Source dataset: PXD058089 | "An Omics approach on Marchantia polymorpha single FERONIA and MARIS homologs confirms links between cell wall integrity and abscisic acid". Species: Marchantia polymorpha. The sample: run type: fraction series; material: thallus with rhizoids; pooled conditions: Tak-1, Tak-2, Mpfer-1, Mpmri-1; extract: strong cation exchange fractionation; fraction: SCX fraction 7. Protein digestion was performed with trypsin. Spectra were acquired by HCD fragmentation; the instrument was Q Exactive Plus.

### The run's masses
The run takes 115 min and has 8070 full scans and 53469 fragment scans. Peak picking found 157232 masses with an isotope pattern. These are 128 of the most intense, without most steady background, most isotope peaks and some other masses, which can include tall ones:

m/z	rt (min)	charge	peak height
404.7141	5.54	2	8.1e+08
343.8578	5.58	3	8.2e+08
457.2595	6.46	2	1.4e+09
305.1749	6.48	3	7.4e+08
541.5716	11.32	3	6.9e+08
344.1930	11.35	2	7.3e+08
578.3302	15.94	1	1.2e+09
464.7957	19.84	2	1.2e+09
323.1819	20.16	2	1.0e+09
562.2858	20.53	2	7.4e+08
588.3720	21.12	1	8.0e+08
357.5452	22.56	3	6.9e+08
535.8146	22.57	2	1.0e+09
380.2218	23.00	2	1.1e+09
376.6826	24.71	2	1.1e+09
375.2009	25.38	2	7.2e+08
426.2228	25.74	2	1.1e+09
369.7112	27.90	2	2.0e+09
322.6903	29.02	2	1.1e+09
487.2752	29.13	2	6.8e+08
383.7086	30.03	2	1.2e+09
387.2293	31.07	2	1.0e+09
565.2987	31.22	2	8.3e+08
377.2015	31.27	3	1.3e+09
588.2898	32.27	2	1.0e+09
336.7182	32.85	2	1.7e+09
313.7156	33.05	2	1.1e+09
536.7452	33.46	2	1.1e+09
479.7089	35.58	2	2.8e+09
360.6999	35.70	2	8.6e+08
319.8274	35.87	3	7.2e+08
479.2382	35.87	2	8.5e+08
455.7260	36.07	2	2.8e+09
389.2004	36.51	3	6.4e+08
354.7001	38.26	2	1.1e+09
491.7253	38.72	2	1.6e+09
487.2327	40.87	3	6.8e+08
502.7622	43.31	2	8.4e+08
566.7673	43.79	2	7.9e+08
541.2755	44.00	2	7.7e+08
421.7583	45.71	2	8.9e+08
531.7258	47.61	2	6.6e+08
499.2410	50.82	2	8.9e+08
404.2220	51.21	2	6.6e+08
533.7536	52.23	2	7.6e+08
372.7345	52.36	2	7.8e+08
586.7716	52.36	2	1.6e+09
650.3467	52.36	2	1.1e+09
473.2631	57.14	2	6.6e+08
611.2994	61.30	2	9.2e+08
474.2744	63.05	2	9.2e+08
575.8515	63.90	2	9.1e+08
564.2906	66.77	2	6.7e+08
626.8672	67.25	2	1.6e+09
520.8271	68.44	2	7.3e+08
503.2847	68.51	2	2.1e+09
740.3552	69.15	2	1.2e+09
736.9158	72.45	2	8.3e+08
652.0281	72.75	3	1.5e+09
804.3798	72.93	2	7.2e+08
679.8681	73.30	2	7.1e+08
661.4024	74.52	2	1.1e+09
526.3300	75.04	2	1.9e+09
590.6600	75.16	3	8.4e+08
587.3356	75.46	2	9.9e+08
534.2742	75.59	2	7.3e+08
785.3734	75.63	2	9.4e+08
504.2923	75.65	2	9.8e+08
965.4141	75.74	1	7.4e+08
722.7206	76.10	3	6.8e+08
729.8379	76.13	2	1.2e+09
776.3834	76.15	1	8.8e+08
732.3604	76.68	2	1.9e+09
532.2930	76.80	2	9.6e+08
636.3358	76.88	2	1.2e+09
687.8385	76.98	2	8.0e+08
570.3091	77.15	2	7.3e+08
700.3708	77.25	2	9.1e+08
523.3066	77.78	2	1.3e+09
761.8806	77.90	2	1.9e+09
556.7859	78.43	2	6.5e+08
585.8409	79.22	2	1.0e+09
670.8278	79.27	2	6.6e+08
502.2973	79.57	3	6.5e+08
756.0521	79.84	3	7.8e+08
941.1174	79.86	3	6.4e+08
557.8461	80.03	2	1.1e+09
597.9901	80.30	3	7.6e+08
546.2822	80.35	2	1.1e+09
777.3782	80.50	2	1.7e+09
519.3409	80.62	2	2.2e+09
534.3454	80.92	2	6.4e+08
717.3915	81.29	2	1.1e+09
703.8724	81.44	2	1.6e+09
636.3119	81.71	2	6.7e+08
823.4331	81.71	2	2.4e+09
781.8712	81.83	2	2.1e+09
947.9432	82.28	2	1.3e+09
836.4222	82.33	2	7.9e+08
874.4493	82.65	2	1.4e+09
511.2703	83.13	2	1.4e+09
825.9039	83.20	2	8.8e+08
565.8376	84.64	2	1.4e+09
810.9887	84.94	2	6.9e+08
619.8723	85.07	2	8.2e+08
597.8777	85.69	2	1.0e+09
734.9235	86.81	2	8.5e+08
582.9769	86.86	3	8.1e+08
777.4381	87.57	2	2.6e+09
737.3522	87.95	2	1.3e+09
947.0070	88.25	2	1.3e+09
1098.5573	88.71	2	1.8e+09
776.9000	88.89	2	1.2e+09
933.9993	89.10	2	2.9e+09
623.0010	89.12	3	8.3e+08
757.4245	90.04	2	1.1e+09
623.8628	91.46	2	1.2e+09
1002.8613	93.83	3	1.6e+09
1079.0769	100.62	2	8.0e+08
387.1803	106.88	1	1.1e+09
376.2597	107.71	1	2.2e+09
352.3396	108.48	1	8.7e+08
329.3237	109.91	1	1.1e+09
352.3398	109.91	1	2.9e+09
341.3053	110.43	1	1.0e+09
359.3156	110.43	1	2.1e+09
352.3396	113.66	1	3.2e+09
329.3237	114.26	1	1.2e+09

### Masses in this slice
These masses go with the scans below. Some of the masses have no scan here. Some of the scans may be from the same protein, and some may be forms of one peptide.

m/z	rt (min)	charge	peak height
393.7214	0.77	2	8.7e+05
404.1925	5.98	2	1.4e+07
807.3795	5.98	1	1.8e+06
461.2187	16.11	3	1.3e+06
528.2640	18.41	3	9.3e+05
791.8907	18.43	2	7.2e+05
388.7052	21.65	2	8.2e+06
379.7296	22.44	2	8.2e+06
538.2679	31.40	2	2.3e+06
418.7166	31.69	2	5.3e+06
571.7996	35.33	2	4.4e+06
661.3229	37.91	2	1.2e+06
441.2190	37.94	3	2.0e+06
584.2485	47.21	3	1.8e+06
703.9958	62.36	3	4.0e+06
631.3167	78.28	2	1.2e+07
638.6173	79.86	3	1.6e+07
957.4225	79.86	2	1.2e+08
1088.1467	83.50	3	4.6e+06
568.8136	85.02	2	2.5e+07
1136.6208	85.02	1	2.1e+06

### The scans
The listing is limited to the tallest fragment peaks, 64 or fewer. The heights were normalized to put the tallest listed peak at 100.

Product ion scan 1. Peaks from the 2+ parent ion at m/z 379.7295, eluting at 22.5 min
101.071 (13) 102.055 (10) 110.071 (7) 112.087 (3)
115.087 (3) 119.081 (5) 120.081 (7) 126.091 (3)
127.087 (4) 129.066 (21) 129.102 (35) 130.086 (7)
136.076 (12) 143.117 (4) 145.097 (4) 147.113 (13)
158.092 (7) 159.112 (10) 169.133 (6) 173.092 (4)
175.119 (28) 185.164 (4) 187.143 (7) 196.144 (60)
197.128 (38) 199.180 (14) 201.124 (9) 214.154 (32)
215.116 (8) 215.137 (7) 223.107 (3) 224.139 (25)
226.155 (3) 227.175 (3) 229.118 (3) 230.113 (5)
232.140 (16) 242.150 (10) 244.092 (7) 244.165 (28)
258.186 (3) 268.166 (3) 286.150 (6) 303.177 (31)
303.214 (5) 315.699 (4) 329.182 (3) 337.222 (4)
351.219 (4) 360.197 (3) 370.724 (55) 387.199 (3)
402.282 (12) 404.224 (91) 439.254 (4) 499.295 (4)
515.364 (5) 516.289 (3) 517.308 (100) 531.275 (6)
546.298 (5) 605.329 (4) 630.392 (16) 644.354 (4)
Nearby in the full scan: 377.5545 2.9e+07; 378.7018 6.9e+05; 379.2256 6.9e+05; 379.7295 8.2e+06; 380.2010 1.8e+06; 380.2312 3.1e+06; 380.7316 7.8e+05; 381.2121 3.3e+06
Labelled peaks: 175.119: y1 +R, 232.140: y2 +G, 303.177: y3 +A, 404.224: y4 +T, 517.308: y5 +I, 630.392: y6 +I, 315.699: y6^2, 242.150: b2 +QI, 158.092: y1-NH3, 215.116: y2-NH3, 286.150: y3-NH3, 387.199: y4-NH3, 499.295: y5-H2O, 224.139: b2-H2O, 337.222: b3-H2O, 439.254: b4-NH3, 101.071: a1, 214.154: a2, 370.724: precursor-H2O^2, 129.066: int. AG, 145.097: int. TA-CO, 173.092: int. TA, 187.143: int. IT-CO, 197.128: int. IT-H2O, 199.180: int. II-CO, 215.137: int. IT, 227.175: int. II, 230.113: int. TAG, 112.087: imm(R-NH3)
ID: QIITAGR
Confidence: 99%

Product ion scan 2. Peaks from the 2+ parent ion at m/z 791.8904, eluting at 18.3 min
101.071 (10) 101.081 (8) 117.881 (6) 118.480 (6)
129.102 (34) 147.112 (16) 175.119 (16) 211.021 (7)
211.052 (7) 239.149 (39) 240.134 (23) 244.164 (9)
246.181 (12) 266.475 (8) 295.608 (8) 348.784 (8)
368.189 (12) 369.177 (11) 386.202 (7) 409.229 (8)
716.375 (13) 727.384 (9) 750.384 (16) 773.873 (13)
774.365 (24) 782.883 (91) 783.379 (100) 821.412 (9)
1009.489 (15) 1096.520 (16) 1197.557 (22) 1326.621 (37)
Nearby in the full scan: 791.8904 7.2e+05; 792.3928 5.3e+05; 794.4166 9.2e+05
Labelled peaks: 147.112: y1 +K, 246.181: y2 +V, 750.384: y7, 821.412: y8 +A, 1009.489: y10 +ST, 1096.520: y11 +S, 1197.557: y12 +T, 1326.621: y13 +E, 386.202: b3 +QKE, 129.102: y1-H2O, 239.149: b2-H2O, 240.134: b2-NH3, 368.189: b3-H2O, 369.177: b3-NH3, 101.071: a1, 782.883: precursor-H2O^2, 783.379: precursor-NH3^2
ID: QKETSSTAGMQTSVK
Confidence: 99%

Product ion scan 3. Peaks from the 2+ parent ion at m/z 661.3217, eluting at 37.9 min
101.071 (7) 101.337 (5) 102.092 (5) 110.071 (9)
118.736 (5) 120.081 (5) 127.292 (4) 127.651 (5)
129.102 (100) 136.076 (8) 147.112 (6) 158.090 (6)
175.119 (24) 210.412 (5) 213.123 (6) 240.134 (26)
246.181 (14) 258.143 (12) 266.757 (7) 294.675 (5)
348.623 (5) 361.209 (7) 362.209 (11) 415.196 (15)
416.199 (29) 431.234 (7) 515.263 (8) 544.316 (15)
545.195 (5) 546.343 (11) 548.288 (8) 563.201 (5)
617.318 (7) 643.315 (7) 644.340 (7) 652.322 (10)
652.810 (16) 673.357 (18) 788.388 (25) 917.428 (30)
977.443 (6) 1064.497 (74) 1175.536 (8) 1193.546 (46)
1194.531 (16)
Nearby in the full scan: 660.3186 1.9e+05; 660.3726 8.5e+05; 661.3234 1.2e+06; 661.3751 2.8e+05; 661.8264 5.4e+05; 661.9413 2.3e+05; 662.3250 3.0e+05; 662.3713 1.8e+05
Labelled peaks: 175.119: y1 +R, 431.234: y3 +QQ, 544.316: y4 +L, 673.357: y5 +E, 788.388: y6 +D, 917.428: y7 +E, 1064.497: y8 +F, 1193.546: y9 +E, 258.143: b2 +KE, 158.090: y1-NH3, 1175.536: y9-H2O, 240.134: b2-H2O, 652.322: precursor-H2O^2, 652.810: precursor-NH3^2, 101.071: imm(Q), 120.081: imm(F)
ID: KEFEDELQQR
Confidence: 99%

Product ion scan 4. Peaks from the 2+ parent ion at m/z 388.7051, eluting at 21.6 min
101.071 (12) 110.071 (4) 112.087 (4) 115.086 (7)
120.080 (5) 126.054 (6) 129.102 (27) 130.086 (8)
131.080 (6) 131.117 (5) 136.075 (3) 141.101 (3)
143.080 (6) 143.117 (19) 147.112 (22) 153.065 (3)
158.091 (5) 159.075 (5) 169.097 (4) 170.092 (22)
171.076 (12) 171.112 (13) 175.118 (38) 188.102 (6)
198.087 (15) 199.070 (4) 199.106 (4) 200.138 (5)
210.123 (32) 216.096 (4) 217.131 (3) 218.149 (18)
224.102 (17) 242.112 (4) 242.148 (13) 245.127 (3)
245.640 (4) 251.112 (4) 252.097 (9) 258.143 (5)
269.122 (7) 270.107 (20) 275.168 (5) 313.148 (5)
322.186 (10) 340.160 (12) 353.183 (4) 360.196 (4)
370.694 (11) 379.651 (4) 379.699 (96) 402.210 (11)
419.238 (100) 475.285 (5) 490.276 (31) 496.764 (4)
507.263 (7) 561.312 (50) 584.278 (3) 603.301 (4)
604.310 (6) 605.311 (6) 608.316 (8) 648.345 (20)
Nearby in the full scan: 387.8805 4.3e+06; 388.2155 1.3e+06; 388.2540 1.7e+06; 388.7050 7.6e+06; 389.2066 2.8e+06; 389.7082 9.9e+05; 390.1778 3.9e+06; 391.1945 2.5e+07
Labelled peaks: 175.118: y1 +R, 322.186: y2 +F, 419.238: y3 +P, 490.276: y4 +A, 245.640: y4^2, 561.312: y5 +A, 648.345: y6 +S, 216.096: b2 +QS, 158.091: y1-NH3, 402.210: y3-NH3, 198.087: b2-H2O, 199.070: b2-NH3, 269.122: b3-H2O, 270.107: b3-NH3, 340.160: b4-H2O, 584.278: b6-H2O, 101.071: a1, 188.102: a2, 379.699: precursor-H2O^2, 115.086: int. AA-CO, 131.080: int. SA-CO, 141.101: int. AP-CO, 143.080: int. AA, 159.075: int. SA, 169.097: int. AP, 217.131: int. PF-CO, 245.127: int. PF, 112.087: imm(R-NH3), 120.080: imm(F)
ID: QSAAPFR
Confidence: 99%

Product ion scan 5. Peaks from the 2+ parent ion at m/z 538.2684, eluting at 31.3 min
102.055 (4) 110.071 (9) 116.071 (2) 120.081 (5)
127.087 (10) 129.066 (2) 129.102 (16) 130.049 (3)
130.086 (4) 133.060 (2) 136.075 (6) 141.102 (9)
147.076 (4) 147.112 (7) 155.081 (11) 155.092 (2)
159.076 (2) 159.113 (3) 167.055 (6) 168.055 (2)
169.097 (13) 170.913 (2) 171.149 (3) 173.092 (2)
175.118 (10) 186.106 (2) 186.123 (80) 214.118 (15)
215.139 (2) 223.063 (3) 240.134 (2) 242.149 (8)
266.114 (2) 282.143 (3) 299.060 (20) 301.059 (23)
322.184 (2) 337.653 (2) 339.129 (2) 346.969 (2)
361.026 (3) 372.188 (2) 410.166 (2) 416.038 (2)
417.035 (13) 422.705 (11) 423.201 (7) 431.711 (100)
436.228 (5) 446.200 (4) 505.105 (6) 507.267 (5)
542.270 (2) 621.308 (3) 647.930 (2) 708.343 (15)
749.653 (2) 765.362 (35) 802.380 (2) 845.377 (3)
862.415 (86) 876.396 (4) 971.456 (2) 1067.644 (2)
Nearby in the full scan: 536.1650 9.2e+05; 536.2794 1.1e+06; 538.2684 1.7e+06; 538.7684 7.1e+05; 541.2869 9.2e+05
Labelled peaks: 175.118: y1 +R, 322.184: y2 +F, 436.228: y3 +N, 507.267: y4 +A, 621.308: y5 +N, 708.343: y6 +S, 765.362: y7 +G, 862.415: y8 +P, 431.711: y8^2, 214.118: b2 +NV, 422.705: y8-H2O^2, 423.201: y8-NH3^2, 186.123: a2, 127.087: int. PG-CO, 155.081: int. PG, 120.081: imm(F)
ID: NVPGSNANFR
Confidence: 99%

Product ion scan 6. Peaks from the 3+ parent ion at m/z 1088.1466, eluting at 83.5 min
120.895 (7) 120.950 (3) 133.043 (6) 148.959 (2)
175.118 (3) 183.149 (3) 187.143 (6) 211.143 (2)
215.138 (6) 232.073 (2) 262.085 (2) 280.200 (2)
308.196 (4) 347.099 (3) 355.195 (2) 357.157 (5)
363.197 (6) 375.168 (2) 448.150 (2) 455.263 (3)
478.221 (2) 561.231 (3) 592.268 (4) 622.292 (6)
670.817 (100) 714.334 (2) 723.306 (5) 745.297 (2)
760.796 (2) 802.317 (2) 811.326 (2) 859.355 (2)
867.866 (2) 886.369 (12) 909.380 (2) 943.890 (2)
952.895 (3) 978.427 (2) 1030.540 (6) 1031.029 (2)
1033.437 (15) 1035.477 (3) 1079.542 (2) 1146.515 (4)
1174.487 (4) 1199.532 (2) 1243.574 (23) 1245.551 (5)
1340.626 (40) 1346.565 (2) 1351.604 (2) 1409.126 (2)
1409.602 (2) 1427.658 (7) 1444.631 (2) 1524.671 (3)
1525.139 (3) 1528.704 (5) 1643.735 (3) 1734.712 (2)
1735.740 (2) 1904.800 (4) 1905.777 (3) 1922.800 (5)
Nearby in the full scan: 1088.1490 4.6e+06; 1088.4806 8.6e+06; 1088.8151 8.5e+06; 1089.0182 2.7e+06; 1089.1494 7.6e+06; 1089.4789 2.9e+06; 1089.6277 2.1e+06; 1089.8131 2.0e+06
Labelled peaks: 175.118: y1 +R, 363.197: y3 +TS, 478.221: y4 +D, 592.268: y5 +N, 723.306: y6 +M, 886.369: y7 +Y, 1033.437: y8 +F, 1146.515: y9 +I, 1243.574: y10 +P, 622.292: y10^2, 1340.626: y11 +P, 670.817: y11^2, 1427.658: y12 +S, 714.334: y12^2, 1528.704: y13 +T, 1643.735: y14 +D, 1351.604: y23^2, 1409.126: y24^2 +D, 1444.631: y25^2 +A, 215.138: b2 +LT, 375.168: b3 +C[Carbamidomethyl], 561.231: b5 +AD, 1174.487: b10, 1346.565: b12 +AT, 1734.712: b15 +C[Carbamidomethyl]LD, 867.866: b15^2, 1922.800: b17 +TS, 357.157: b3-H2O, 745.297: b13-NH3^2, 859.355: b15-NH3^2, 909.380: b16-H2O^2, 1904.800: b17-H2O, 1905.777: b17-NH3, 952.895: b17-H2O^2, 187.143: a2, 183.149: int. PI-CO, 211.143: int. PI, 232.073: int. C[Carbamidomethyl]A, 262.085: int. TC[Carbamidomethyl], 308.196: int. PPI, 347.099: int. C[Carbamidomethyl]AD, 448.150: int. TC[Carbamidomethyl]AD, 455.263: int. PPIF, 133.043: imm(C(cam))
ID: LTC[Carbamidomethyl]ADSNQFHATC[Carbamidomethyl]LDTSPPIFYMNDTSR
Confidence: 99%

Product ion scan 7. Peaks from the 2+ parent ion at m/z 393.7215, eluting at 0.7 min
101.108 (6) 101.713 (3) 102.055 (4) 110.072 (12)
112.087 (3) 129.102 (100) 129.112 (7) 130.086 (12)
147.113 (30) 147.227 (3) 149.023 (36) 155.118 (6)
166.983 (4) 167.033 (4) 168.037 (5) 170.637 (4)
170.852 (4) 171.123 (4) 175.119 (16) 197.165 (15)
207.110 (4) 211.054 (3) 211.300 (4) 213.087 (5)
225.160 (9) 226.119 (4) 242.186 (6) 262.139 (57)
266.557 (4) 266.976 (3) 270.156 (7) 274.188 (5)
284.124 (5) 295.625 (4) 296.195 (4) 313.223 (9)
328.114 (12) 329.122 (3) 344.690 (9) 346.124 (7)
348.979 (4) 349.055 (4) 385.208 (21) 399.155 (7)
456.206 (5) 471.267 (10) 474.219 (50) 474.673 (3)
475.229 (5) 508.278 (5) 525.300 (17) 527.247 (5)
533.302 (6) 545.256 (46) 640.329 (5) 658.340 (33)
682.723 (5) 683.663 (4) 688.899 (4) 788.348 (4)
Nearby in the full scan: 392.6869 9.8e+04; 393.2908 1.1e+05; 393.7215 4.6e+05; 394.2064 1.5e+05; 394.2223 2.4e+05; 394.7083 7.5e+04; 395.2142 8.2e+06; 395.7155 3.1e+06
Labelled peaks: 147.113: y1 +K, 262.139: y2 +D, 474.219: y4 +PD, 545.256: y5 +A, 658.340: y6 +L, 242.186: b2 +KL, 313.223: b3 +A, 525.300: b5 +PD, 640.329: b6 +D, 129.102: y1-H2O, 130.086: y1-NH3, 456.206: y4-H2O, 527.247: y5-H2O, 225.160: b2-NH3, 296.195: b3-NH3, 508.278: b5-NH3, 101.108: a1, 385.208: precursor-NH3^2, 213.087: int. PD, 284.124: int. APD, 328.114: int. PDD
ID: KLAPDDK
Confidence: 99%

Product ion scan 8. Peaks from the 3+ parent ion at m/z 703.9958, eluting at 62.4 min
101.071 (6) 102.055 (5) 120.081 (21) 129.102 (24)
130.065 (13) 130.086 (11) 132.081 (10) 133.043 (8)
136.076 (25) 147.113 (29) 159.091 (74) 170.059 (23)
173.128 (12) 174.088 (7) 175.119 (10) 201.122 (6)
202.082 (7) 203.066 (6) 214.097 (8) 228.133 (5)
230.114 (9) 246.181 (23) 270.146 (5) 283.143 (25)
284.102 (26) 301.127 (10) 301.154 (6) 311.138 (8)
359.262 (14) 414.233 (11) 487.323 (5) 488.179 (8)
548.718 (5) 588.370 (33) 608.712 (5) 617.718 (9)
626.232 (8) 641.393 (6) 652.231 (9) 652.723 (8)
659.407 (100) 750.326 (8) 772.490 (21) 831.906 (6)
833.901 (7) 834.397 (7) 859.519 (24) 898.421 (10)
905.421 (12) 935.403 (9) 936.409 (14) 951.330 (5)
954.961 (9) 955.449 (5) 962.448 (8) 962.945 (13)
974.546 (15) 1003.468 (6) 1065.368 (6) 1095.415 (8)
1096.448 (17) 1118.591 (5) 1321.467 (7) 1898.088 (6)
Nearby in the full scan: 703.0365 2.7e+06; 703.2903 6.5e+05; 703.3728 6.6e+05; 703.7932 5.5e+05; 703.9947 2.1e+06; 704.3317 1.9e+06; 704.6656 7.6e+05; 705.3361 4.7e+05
Labelled peaks: 147.113: y1 +K, 246.181: y2 +V, 359.262: y3 +I, 487.323: y4 +Q, 588.370: y5 +T, 659.407: y6 +A, 772.490: y7 +I, 859.519: y8 +S, 974.546: y9 +D, 1118.591: y11 +GS, 831.906: y16^2, 905.421: y17^2 +M[Oxidation], 962.448: y18^2 +N, 301.127: b2 +WN, 626.232: b11^2, 129.102: y1-H2O, 130.086: y1-NH3, 641.393: y6-H2O, 284.102: b2-NH3, 488.179: b8-NH3^2, 617.718: b11-NH3^2, 1321.467: b12-NH3, 173.128: int. SI-CO, 201.122: int. SI, 203.066: int. SD, 230.114: int. TQ, 414.233: int. IATQ, 101.071: imm(Q), 102.055: imm(E), 159.091: imm(W), 962.945: y18^2 M+1
ID: WNM[Oxidation]GKEDDGSDSIATQIVK
Confidence: 99%

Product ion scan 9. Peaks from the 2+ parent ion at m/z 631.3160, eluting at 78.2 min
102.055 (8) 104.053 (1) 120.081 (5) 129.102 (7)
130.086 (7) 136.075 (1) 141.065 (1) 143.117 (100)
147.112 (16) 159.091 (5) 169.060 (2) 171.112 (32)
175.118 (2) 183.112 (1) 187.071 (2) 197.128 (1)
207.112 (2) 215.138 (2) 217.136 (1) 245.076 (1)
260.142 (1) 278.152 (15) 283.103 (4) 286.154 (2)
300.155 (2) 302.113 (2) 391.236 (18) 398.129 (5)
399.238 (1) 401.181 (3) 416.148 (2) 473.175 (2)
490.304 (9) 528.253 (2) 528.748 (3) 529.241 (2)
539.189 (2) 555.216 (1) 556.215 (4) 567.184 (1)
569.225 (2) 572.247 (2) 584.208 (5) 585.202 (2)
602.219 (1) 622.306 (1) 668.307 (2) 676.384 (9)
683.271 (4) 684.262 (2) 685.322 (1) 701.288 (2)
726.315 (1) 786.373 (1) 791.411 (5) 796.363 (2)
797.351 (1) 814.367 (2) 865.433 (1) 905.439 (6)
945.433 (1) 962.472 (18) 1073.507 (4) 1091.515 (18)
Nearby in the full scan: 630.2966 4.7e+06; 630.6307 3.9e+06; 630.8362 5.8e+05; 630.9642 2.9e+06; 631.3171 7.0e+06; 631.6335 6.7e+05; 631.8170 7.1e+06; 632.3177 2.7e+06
Labelled peaks: 147.112: y1 +K, 278.152: y2 +M, 391.236: y3 +L, 490.304: y4 +V, 676.384: y5 +W, 791.411: y6 +D, 962.472: y8 +GN, 1091.515: y9 +E, 171.112: b2 +GI, 300.155: b3 +E, 129.102: y1-H2O, 130.086: y1-NH3, 260.142: y2-H2O, 1073.507: y9-H2O, 143.117: a2, 622.306: precursor-H2O^2, 169.060: int. EG-H2O, 187.071: int. EG, 286.154: int. WV, 302.113: int. DW, 399.238: int. WVL, 401.181: int. DWV, 473.175: int. GNDW, 102.055: imm(E), 104.053: imm(M), 159.091: imm(W)
ID: GIEGNDWVLMK
Confidence: 99%

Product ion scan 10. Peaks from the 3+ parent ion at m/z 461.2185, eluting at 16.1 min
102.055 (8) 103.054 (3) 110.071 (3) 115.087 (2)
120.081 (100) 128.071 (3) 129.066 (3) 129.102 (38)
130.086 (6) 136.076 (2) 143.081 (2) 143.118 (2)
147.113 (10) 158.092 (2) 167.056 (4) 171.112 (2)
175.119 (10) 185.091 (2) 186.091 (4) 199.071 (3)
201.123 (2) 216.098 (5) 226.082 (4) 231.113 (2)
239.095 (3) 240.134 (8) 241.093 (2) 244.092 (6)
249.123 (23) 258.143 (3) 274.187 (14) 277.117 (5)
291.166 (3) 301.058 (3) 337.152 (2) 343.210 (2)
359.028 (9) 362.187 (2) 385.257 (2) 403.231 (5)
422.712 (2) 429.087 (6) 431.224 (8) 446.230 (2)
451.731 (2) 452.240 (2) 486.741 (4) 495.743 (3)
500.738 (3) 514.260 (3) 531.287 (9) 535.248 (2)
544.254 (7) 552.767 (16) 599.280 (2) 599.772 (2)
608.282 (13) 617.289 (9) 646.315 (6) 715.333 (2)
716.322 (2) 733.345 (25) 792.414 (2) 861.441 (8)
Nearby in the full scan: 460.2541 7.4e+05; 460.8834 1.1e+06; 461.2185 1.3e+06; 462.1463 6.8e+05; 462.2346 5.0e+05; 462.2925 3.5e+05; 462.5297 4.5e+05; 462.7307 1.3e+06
Labelled peaks: 175.119: y1 +R, 274.187: y2 +V, 403.231: y3 +E, 531.287: y4 +Q, 646.315: y5 +D, 733.345: y6 +S, 861.441: y7 +K, 431.224: y7^2, 495.743: y8^2 +E, 552.767: y9^2 +N, 617.289: y10^2 +E, 277.117: b2 +FE, 158.092: y1-NH3, 514.260: y4-NH3, 715.333: y6-H2O, 716.322: y6-NH3, 422.712: y7-NH3^2, 486.741: y8-H2O^2, 544.254: y9-NH3^2, 608.282: y10-H2O^2, 249.123: a2, 216.098: int. EN-CO, 226.082: int. EN-H2O, 240.134: int. EK-H2O, 244.092: int. EN, 258.143: int. EK, 102.055: imm(E), 120.081: imm(F)
ID: FENEKSDQEVR with an M+1 precursor
Confidence: 99%

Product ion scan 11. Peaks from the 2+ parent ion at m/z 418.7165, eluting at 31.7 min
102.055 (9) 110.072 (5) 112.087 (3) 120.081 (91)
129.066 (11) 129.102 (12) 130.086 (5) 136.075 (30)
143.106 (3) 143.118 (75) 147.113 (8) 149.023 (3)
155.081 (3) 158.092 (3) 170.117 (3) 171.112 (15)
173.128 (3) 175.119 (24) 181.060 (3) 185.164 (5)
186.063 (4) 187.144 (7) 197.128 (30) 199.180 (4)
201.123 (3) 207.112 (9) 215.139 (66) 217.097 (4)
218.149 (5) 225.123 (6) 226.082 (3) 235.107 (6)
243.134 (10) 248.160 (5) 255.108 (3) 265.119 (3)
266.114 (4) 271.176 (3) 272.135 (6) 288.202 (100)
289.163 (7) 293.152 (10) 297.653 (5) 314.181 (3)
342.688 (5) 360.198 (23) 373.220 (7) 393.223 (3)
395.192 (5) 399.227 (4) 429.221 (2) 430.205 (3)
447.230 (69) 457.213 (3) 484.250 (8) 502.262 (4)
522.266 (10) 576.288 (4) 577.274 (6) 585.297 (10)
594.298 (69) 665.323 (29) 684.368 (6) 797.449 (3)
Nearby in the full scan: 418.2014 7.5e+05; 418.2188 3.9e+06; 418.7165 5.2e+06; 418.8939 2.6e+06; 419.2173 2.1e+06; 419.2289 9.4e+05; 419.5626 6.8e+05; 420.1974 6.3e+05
Labelled peaks: 175.119: y1 +R, 289.163: y2 +N, 360.198: y3 +A, 447.230: y4 +S, 594.298: y5 +F, 297.653: y5^2, 243.134: b2 +EI, 158.092: y1-NH3, 272.135: y2-NH3, 429.221: y4-H2O, 430.205: y4-NH3, 576.288: y5-H2O, 577.274: y5-NH3, 225.123: b2-H2O, 102.055: a1, 215.139: a2, 207.112: int. FS-CO, 217.097: int. FS-H2O, 235.107: int. FS, 112.087: imm(R-NH3), 120.081: imm(F)
ID: EIFSANR
Confidence: 80%
Next best: ELFSANR, 10%
The I/L forms fit the peaks equally well.

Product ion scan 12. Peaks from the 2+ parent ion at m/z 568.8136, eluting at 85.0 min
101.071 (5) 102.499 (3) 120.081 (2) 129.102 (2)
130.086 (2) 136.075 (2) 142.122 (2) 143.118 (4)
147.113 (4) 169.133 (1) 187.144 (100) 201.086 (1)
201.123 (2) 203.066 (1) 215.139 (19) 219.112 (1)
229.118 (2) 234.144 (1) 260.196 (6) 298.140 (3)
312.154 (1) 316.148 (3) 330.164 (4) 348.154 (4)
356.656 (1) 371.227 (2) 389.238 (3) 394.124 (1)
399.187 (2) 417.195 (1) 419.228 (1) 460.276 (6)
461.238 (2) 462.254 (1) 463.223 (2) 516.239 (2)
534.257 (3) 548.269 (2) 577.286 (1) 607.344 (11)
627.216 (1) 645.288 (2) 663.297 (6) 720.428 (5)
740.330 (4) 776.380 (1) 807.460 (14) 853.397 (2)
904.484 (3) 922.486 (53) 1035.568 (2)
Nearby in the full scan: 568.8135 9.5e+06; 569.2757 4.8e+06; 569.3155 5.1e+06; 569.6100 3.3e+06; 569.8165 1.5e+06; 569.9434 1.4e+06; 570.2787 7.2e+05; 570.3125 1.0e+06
Labelled peaks: 147.113: y1 +K, 260.196: y2 +I, 389.238: y3 +E, 460.276: y4 +A, 607.344: y5 +F, 720.428: y6 +L, 807.460: y7 +S, 922.486: y8 +D, 1035.568: y9 +L, 215.139: b2 +TL, 330.164: b3 +D, 417.195: b4 +S, 129.102: y1-H2O, 130.086: y1-NH3, 371.227: y3-H2O, 904.484: y8-H2O, 312.154: b3-H2O, 399.187: b4-H2O, 187.144: a2, 201.086: int. AE, 201.123: int. SL, 203.066: int. DS, 219.112: int. FA, 229.118: int. LD, 298.140: int. LDS-H2O, 316.148: int. LDS, 348.154: int. FAE, 419.228: int. SLFA, 461.238: int. LFAE, 120.081: imm(F)
ID: TLDSLFAEIK
Confidence: 99%

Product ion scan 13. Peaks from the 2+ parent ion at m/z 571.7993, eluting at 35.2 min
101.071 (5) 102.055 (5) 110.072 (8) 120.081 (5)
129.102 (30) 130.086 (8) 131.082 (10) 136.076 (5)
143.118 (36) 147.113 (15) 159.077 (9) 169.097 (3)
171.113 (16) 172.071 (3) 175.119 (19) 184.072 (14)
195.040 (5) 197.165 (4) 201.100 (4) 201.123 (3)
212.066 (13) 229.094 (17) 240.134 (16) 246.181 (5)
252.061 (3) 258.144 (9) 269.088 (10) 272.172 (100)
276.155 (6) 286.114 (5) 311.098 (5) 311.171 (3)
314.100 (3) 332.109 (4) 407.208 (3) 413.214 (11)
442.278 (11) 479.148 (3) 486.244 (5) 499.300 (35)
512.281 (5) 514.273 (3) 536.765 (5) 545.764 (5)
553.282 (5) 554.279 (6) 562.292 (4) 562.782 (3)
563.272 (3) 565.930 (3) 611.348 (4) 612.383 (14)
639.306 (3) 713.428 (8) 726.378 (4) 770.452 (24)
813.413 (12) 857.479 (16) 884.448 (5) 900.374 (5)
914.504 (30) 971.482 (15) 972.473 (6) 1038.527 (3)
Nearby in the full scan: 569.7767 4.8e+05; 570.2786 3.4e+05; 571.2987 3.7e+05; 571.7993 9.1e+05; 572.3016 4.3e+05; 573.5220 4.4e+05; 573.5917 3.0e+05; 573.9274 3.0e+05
Labelled peaks: 175.119: y1 +R, 442.278: y4 +PGL, 499.300: y5 +G, 612.383: y6 +L, 713.428: y7 +T, 770.452: y8 +G, 857.479: y9 +S, 914.504: y10 +G, 229.094: b2 +NN, 286.114: b3 +G, 212.066: b2-NH3, 269.088: b3-NH3, 201.100: a2
ID: NNGSGTLGPGLR
Confidence: 99%

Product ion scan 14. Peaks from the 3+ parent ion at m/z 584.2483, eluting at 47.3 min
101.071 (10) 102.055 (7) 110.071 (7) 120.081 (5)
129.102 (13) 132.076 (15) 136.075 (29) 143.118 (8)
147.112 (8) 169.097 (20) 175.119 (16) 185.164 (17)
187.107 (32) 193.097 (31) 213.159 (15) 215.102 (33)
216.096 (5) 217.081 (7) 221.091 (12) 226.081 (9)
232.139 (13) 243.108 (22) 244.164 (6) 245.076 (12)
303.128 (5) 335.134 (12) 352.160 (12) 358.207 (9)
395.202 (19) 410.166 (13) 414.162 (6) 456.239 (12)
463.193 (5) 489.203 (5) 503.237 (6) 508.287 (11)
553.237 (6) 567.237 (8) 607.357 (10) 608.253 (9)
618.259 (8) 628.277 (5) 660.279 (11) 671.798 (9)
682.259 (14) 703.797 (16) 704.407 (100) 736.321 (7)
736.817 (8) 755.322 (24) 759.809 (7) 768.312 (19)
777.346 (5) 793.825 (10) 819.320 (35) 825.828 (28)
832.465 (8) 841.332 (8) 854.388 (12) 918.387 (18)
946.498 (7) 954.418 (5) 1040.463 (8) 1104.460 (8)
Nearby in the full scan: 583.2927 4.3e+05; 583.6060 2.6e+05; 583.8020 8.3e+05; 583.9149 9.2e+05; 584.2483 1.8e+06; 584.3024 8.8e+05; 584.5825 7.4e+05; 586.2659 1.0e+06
Labelled peaks: no assignments
ID: not identified
Seems to contain ions of: GYNQPVIYGR [z=2] - 175.119: y1, 221.091: b2, 232.139: y2, 335.134: b3, 395.202: y3, 463.193: b4, 508.287: y4, 607.357: y5, 704.407: y6, 832.465: y7

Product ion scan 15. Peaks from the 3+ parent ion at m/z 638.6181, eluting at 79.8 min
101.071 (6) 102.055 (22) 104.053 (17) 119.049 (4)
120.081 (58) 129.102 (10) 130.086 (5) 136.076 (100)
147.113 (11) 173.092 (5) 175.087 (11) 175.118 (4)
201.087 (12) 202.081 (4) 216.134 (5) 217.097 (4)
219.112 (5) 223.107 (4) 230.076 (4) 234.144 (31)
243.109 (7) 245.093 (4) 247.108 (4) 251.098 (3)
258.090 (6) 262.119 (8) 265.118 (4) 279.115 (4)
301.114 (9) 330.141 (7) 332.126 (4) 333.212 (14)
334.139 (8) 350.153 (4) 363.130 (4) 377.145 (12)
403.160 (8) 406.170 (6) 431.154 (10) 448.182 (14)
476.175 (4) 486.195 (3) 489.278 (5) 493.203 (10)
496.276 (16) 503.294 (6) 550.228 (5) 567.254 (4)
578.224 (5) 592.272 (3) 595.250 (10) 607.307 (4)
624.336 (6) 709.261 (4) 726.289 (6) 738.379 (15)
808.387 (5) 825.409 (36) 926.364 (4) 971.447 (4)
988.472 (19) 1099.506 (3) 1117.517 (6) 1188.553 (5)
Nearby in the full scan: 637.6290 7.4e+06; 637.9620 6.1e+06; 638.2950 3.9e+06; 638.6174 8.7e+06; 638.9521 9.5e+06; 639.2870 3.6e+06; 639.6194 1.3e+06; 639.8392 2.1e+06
Labelled peaks: 147.113: y1 +K, 234.144: y2 +S, 333.212: y3 +V, 496.276: y4 +Y, 624.336: y5 +Q, 738.379: y6 +N, 825.409: y7 +S, 988.472: y8 +Y, 1117.517: y9 +E, 1188.553: y10 +A, 262.119: b2 +FN, 377.145: b3 +D, 448.182: b4 +A, 595.250: b5 +F, 726.289: b6 +M, 926.364: b8 +AE, 129.102: y1-H2O, 130.086: y1-NH3, 216.134: y2-H2O, 607.307: y5-NH3, 808.387: y7-NH3, 971.447: y8-NH3, 1099.506: y9-H2O, 245.093: b2-NH3, 431.154: b4-NH3, 578.224: b5-NH3, 709.261: b6-NH3, 567.254: a5, 173.092: int. AE-CO, 201.087: int. AE, 202.081: int. SN, 219.112: int. AF, 230.076: int. ND, 243.109: int. NQ, 279.115: int. FM, 301.114: int. NDA, 330.141: int. SNQ, 332.126: int. MAE, 334.139: int. DAF, 350.153: int. AFM, 406.170: int. NQY, 493.203: int. YSNQ, 101.071: imm(Q), 102.055: imm(E), 104.053: imm(M), 120.081: imm(F), 136.076: imm(Y)
ID: FNDAFMAEYSNQYVSK
Confidence: 99%

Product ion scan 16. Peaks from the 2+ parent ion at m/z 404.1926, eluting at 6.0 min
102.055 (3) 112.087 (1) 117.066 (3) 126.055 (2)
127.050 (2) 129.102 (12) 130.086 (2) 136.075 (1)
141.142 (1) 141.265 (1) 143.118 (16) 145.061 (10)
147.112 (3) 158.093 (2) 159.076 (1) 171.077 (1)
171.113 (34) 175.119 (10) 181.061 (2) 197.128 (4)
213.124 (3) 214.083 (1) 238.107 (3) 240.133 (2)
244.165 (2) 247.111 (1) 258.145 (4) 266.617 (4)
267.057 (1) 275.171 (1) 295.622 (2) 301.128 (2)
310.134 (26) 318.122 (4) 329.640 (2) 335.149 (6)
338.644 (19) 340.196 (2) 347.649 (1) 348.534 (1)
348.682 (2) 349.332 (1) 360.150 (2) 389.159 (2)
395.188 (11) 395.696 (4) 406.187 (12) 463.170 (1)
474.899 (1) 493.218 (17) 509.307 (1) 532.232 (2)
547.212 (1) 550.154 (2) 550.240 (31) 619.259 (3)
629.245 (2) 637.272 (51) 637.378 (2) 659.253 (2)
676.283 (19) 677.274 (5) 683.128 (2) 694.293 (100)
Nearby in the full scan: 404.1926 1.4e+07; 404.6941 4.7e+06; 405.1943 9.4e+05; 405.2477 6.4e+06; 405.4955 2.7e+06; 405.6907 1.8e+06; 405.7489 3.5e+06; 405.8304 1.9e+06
Labelled peaks: 175.119: y1 +R, 335.149: y2 +C[Carbamidomethyl], 406.187: y3 +A, 493.218: y4 +S, 247.111: y4^2, 550.240: y5 +G, 637.272: y6 +S, 694.293: y7 +G, 347.649: y7^2, 171.113: b2 +LG, 258.145: b3 +S, 158.093: y1-NH3, 318.122: y2-NH3, 389.159: y3-NH3, 238.107: y4-H2O^2, 532.232: y5-H2O, 266.617: y5-H2O^2, 619.259: y6-H2O, 310.134: y6-H2O^2, 676.283: y7-H2O, 338.644: y7-H2O^2, 240.133: b3-H2O, 143.118: a2, 395.188: precursor-H2O^2, 117.066: int. GS-CO, 127.050: int. GS-H2O, 145.061: int. GS, 159.076: int. SA, 112.087: imm(R-NH3)
ID: LGSGSAC[Carbamidomethyl]R
Confidence: 99%

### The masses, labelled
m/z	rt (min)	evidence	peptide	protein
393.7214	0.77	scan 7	KLAPDDK	peptidylprolyl isomerase (A0AAF6BXQ2)
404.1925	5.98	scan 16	LGSGSAC[Carbamidomethyl]R	Diphosphomevalonate decarboxylase (A0A176WRG8)
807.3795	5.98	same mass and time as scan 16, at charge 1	LGSGSAC[Carbamidomethyl]R	Diphosphomevalonate decarboxylase (A0A176WRG8)
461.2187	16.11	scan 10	FENEKSDQEVR with an M+1 precursor	tRNA ligase phosphodiesterase domain-containing protein (A0AAF6AM02)
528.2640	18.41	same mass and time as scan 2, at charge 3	QKETSSTAGMQTSVK	Diphosphomevalonate decarboxylase (A0A176WRG8)
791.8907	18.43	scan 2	QKETSSTAGMQTSVK	Diphosphomevalonate decarboxylase (A0A176WRG8)
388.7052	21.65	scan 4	QSAAPFR	Uncharacterized protein (A0AAF6ALE8)
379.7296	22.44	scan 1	QIITAGR	peptidylprolyl isomerase (A0AAF6BXQ2)
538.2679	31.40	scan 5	NVPGSNANFR	tRNA ligase phosphodiesterase domain-containing protein (A0AAF6AM02)
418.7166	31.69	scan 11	EIFSANR (I or L uncertain)	tRNA ligase phosphodiesterase domain-containing protein (A0AAF6AM02)
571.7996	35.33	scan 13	NNGSGTLGPGLR	tRNA ligase phosphodiesterase domain-containing protein (A0AAF6AM02)
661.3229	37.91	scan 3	KEFEDELQQR	tRNA ligase phosphodiesterase domain-containing protein (A0AAF6AM02)
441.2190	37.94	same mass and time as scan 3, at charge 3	KEFEDELQQR	tRNA ligase phosphodiesterase domain-containing protein (A0AAF6AM02)
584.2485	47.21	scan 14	unknown	-
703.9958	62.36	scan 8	WNM[Oxidation]GKEDDGSDSIATQIVK	Diphosphomevalonate decarboxylase (A0A176WRG8)
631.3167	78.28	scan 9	GIEGNDWVLMK	Diphosphomevalonate decarboxylase (A0A176WRG8)
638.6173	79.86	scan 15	FNDAFMAEYSNQYVSK	Aminotransferase class I/classII large domain-containing protein (A0A176WKI5)
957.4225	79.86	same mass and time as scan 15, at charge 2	FNDAFMAEYSNQYVSK	Aminotransferase class I/classII large domain-containing protein (A0A176WKI5)
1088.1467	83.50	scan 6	LTC[Carbamidomethyl]ADSNQFHATC[Carbamidomethyl]LDTSPPIFYMNDTSR	Diphosphomevalonate decarboxylase (A0A176WRG8)
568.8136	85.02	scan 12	TLDSLFAEIK	Uncharacterized protein (A0AAF6ALE8)
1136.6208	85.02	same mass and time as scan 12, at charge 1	TLDSLFAEIK	Uncharacterized protein (A0AAF6ALE8)

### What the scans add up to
- Scans 1 and 7: 2 peptides of peptidylprolyl isomerase (Mp_7g09270, A0AAF6BXQ2). These scans cover residues 104-110 and 343-349 of its 421 residues.
- Scans 2, 6, 8, 9 and 16: 5 peptides of Diphosphomevalonate decarboxylase (AXG93_1154s1720, A0A176WRG8). These scans cover residues 2-12, 160-167, 176-194, 212-226 and 261-288 of its 419 residues.
- Scans 3, 5, 10, 11 and 13: 5 peptides of tRNA ligase phosphodiesterase domain-containing protein (Mp_1g05970, A0AAF6AM02). These scans cover residues 53-62, 139-149, 370-388 and 864-873 of its 1135 residues.
- Scans 4 and 12: 2 peptides of Uncharacterized protein (Mp_1g04340, A0AAF6ALE8). These scans cover residues 164-170 and 209-218 of its 255 residues.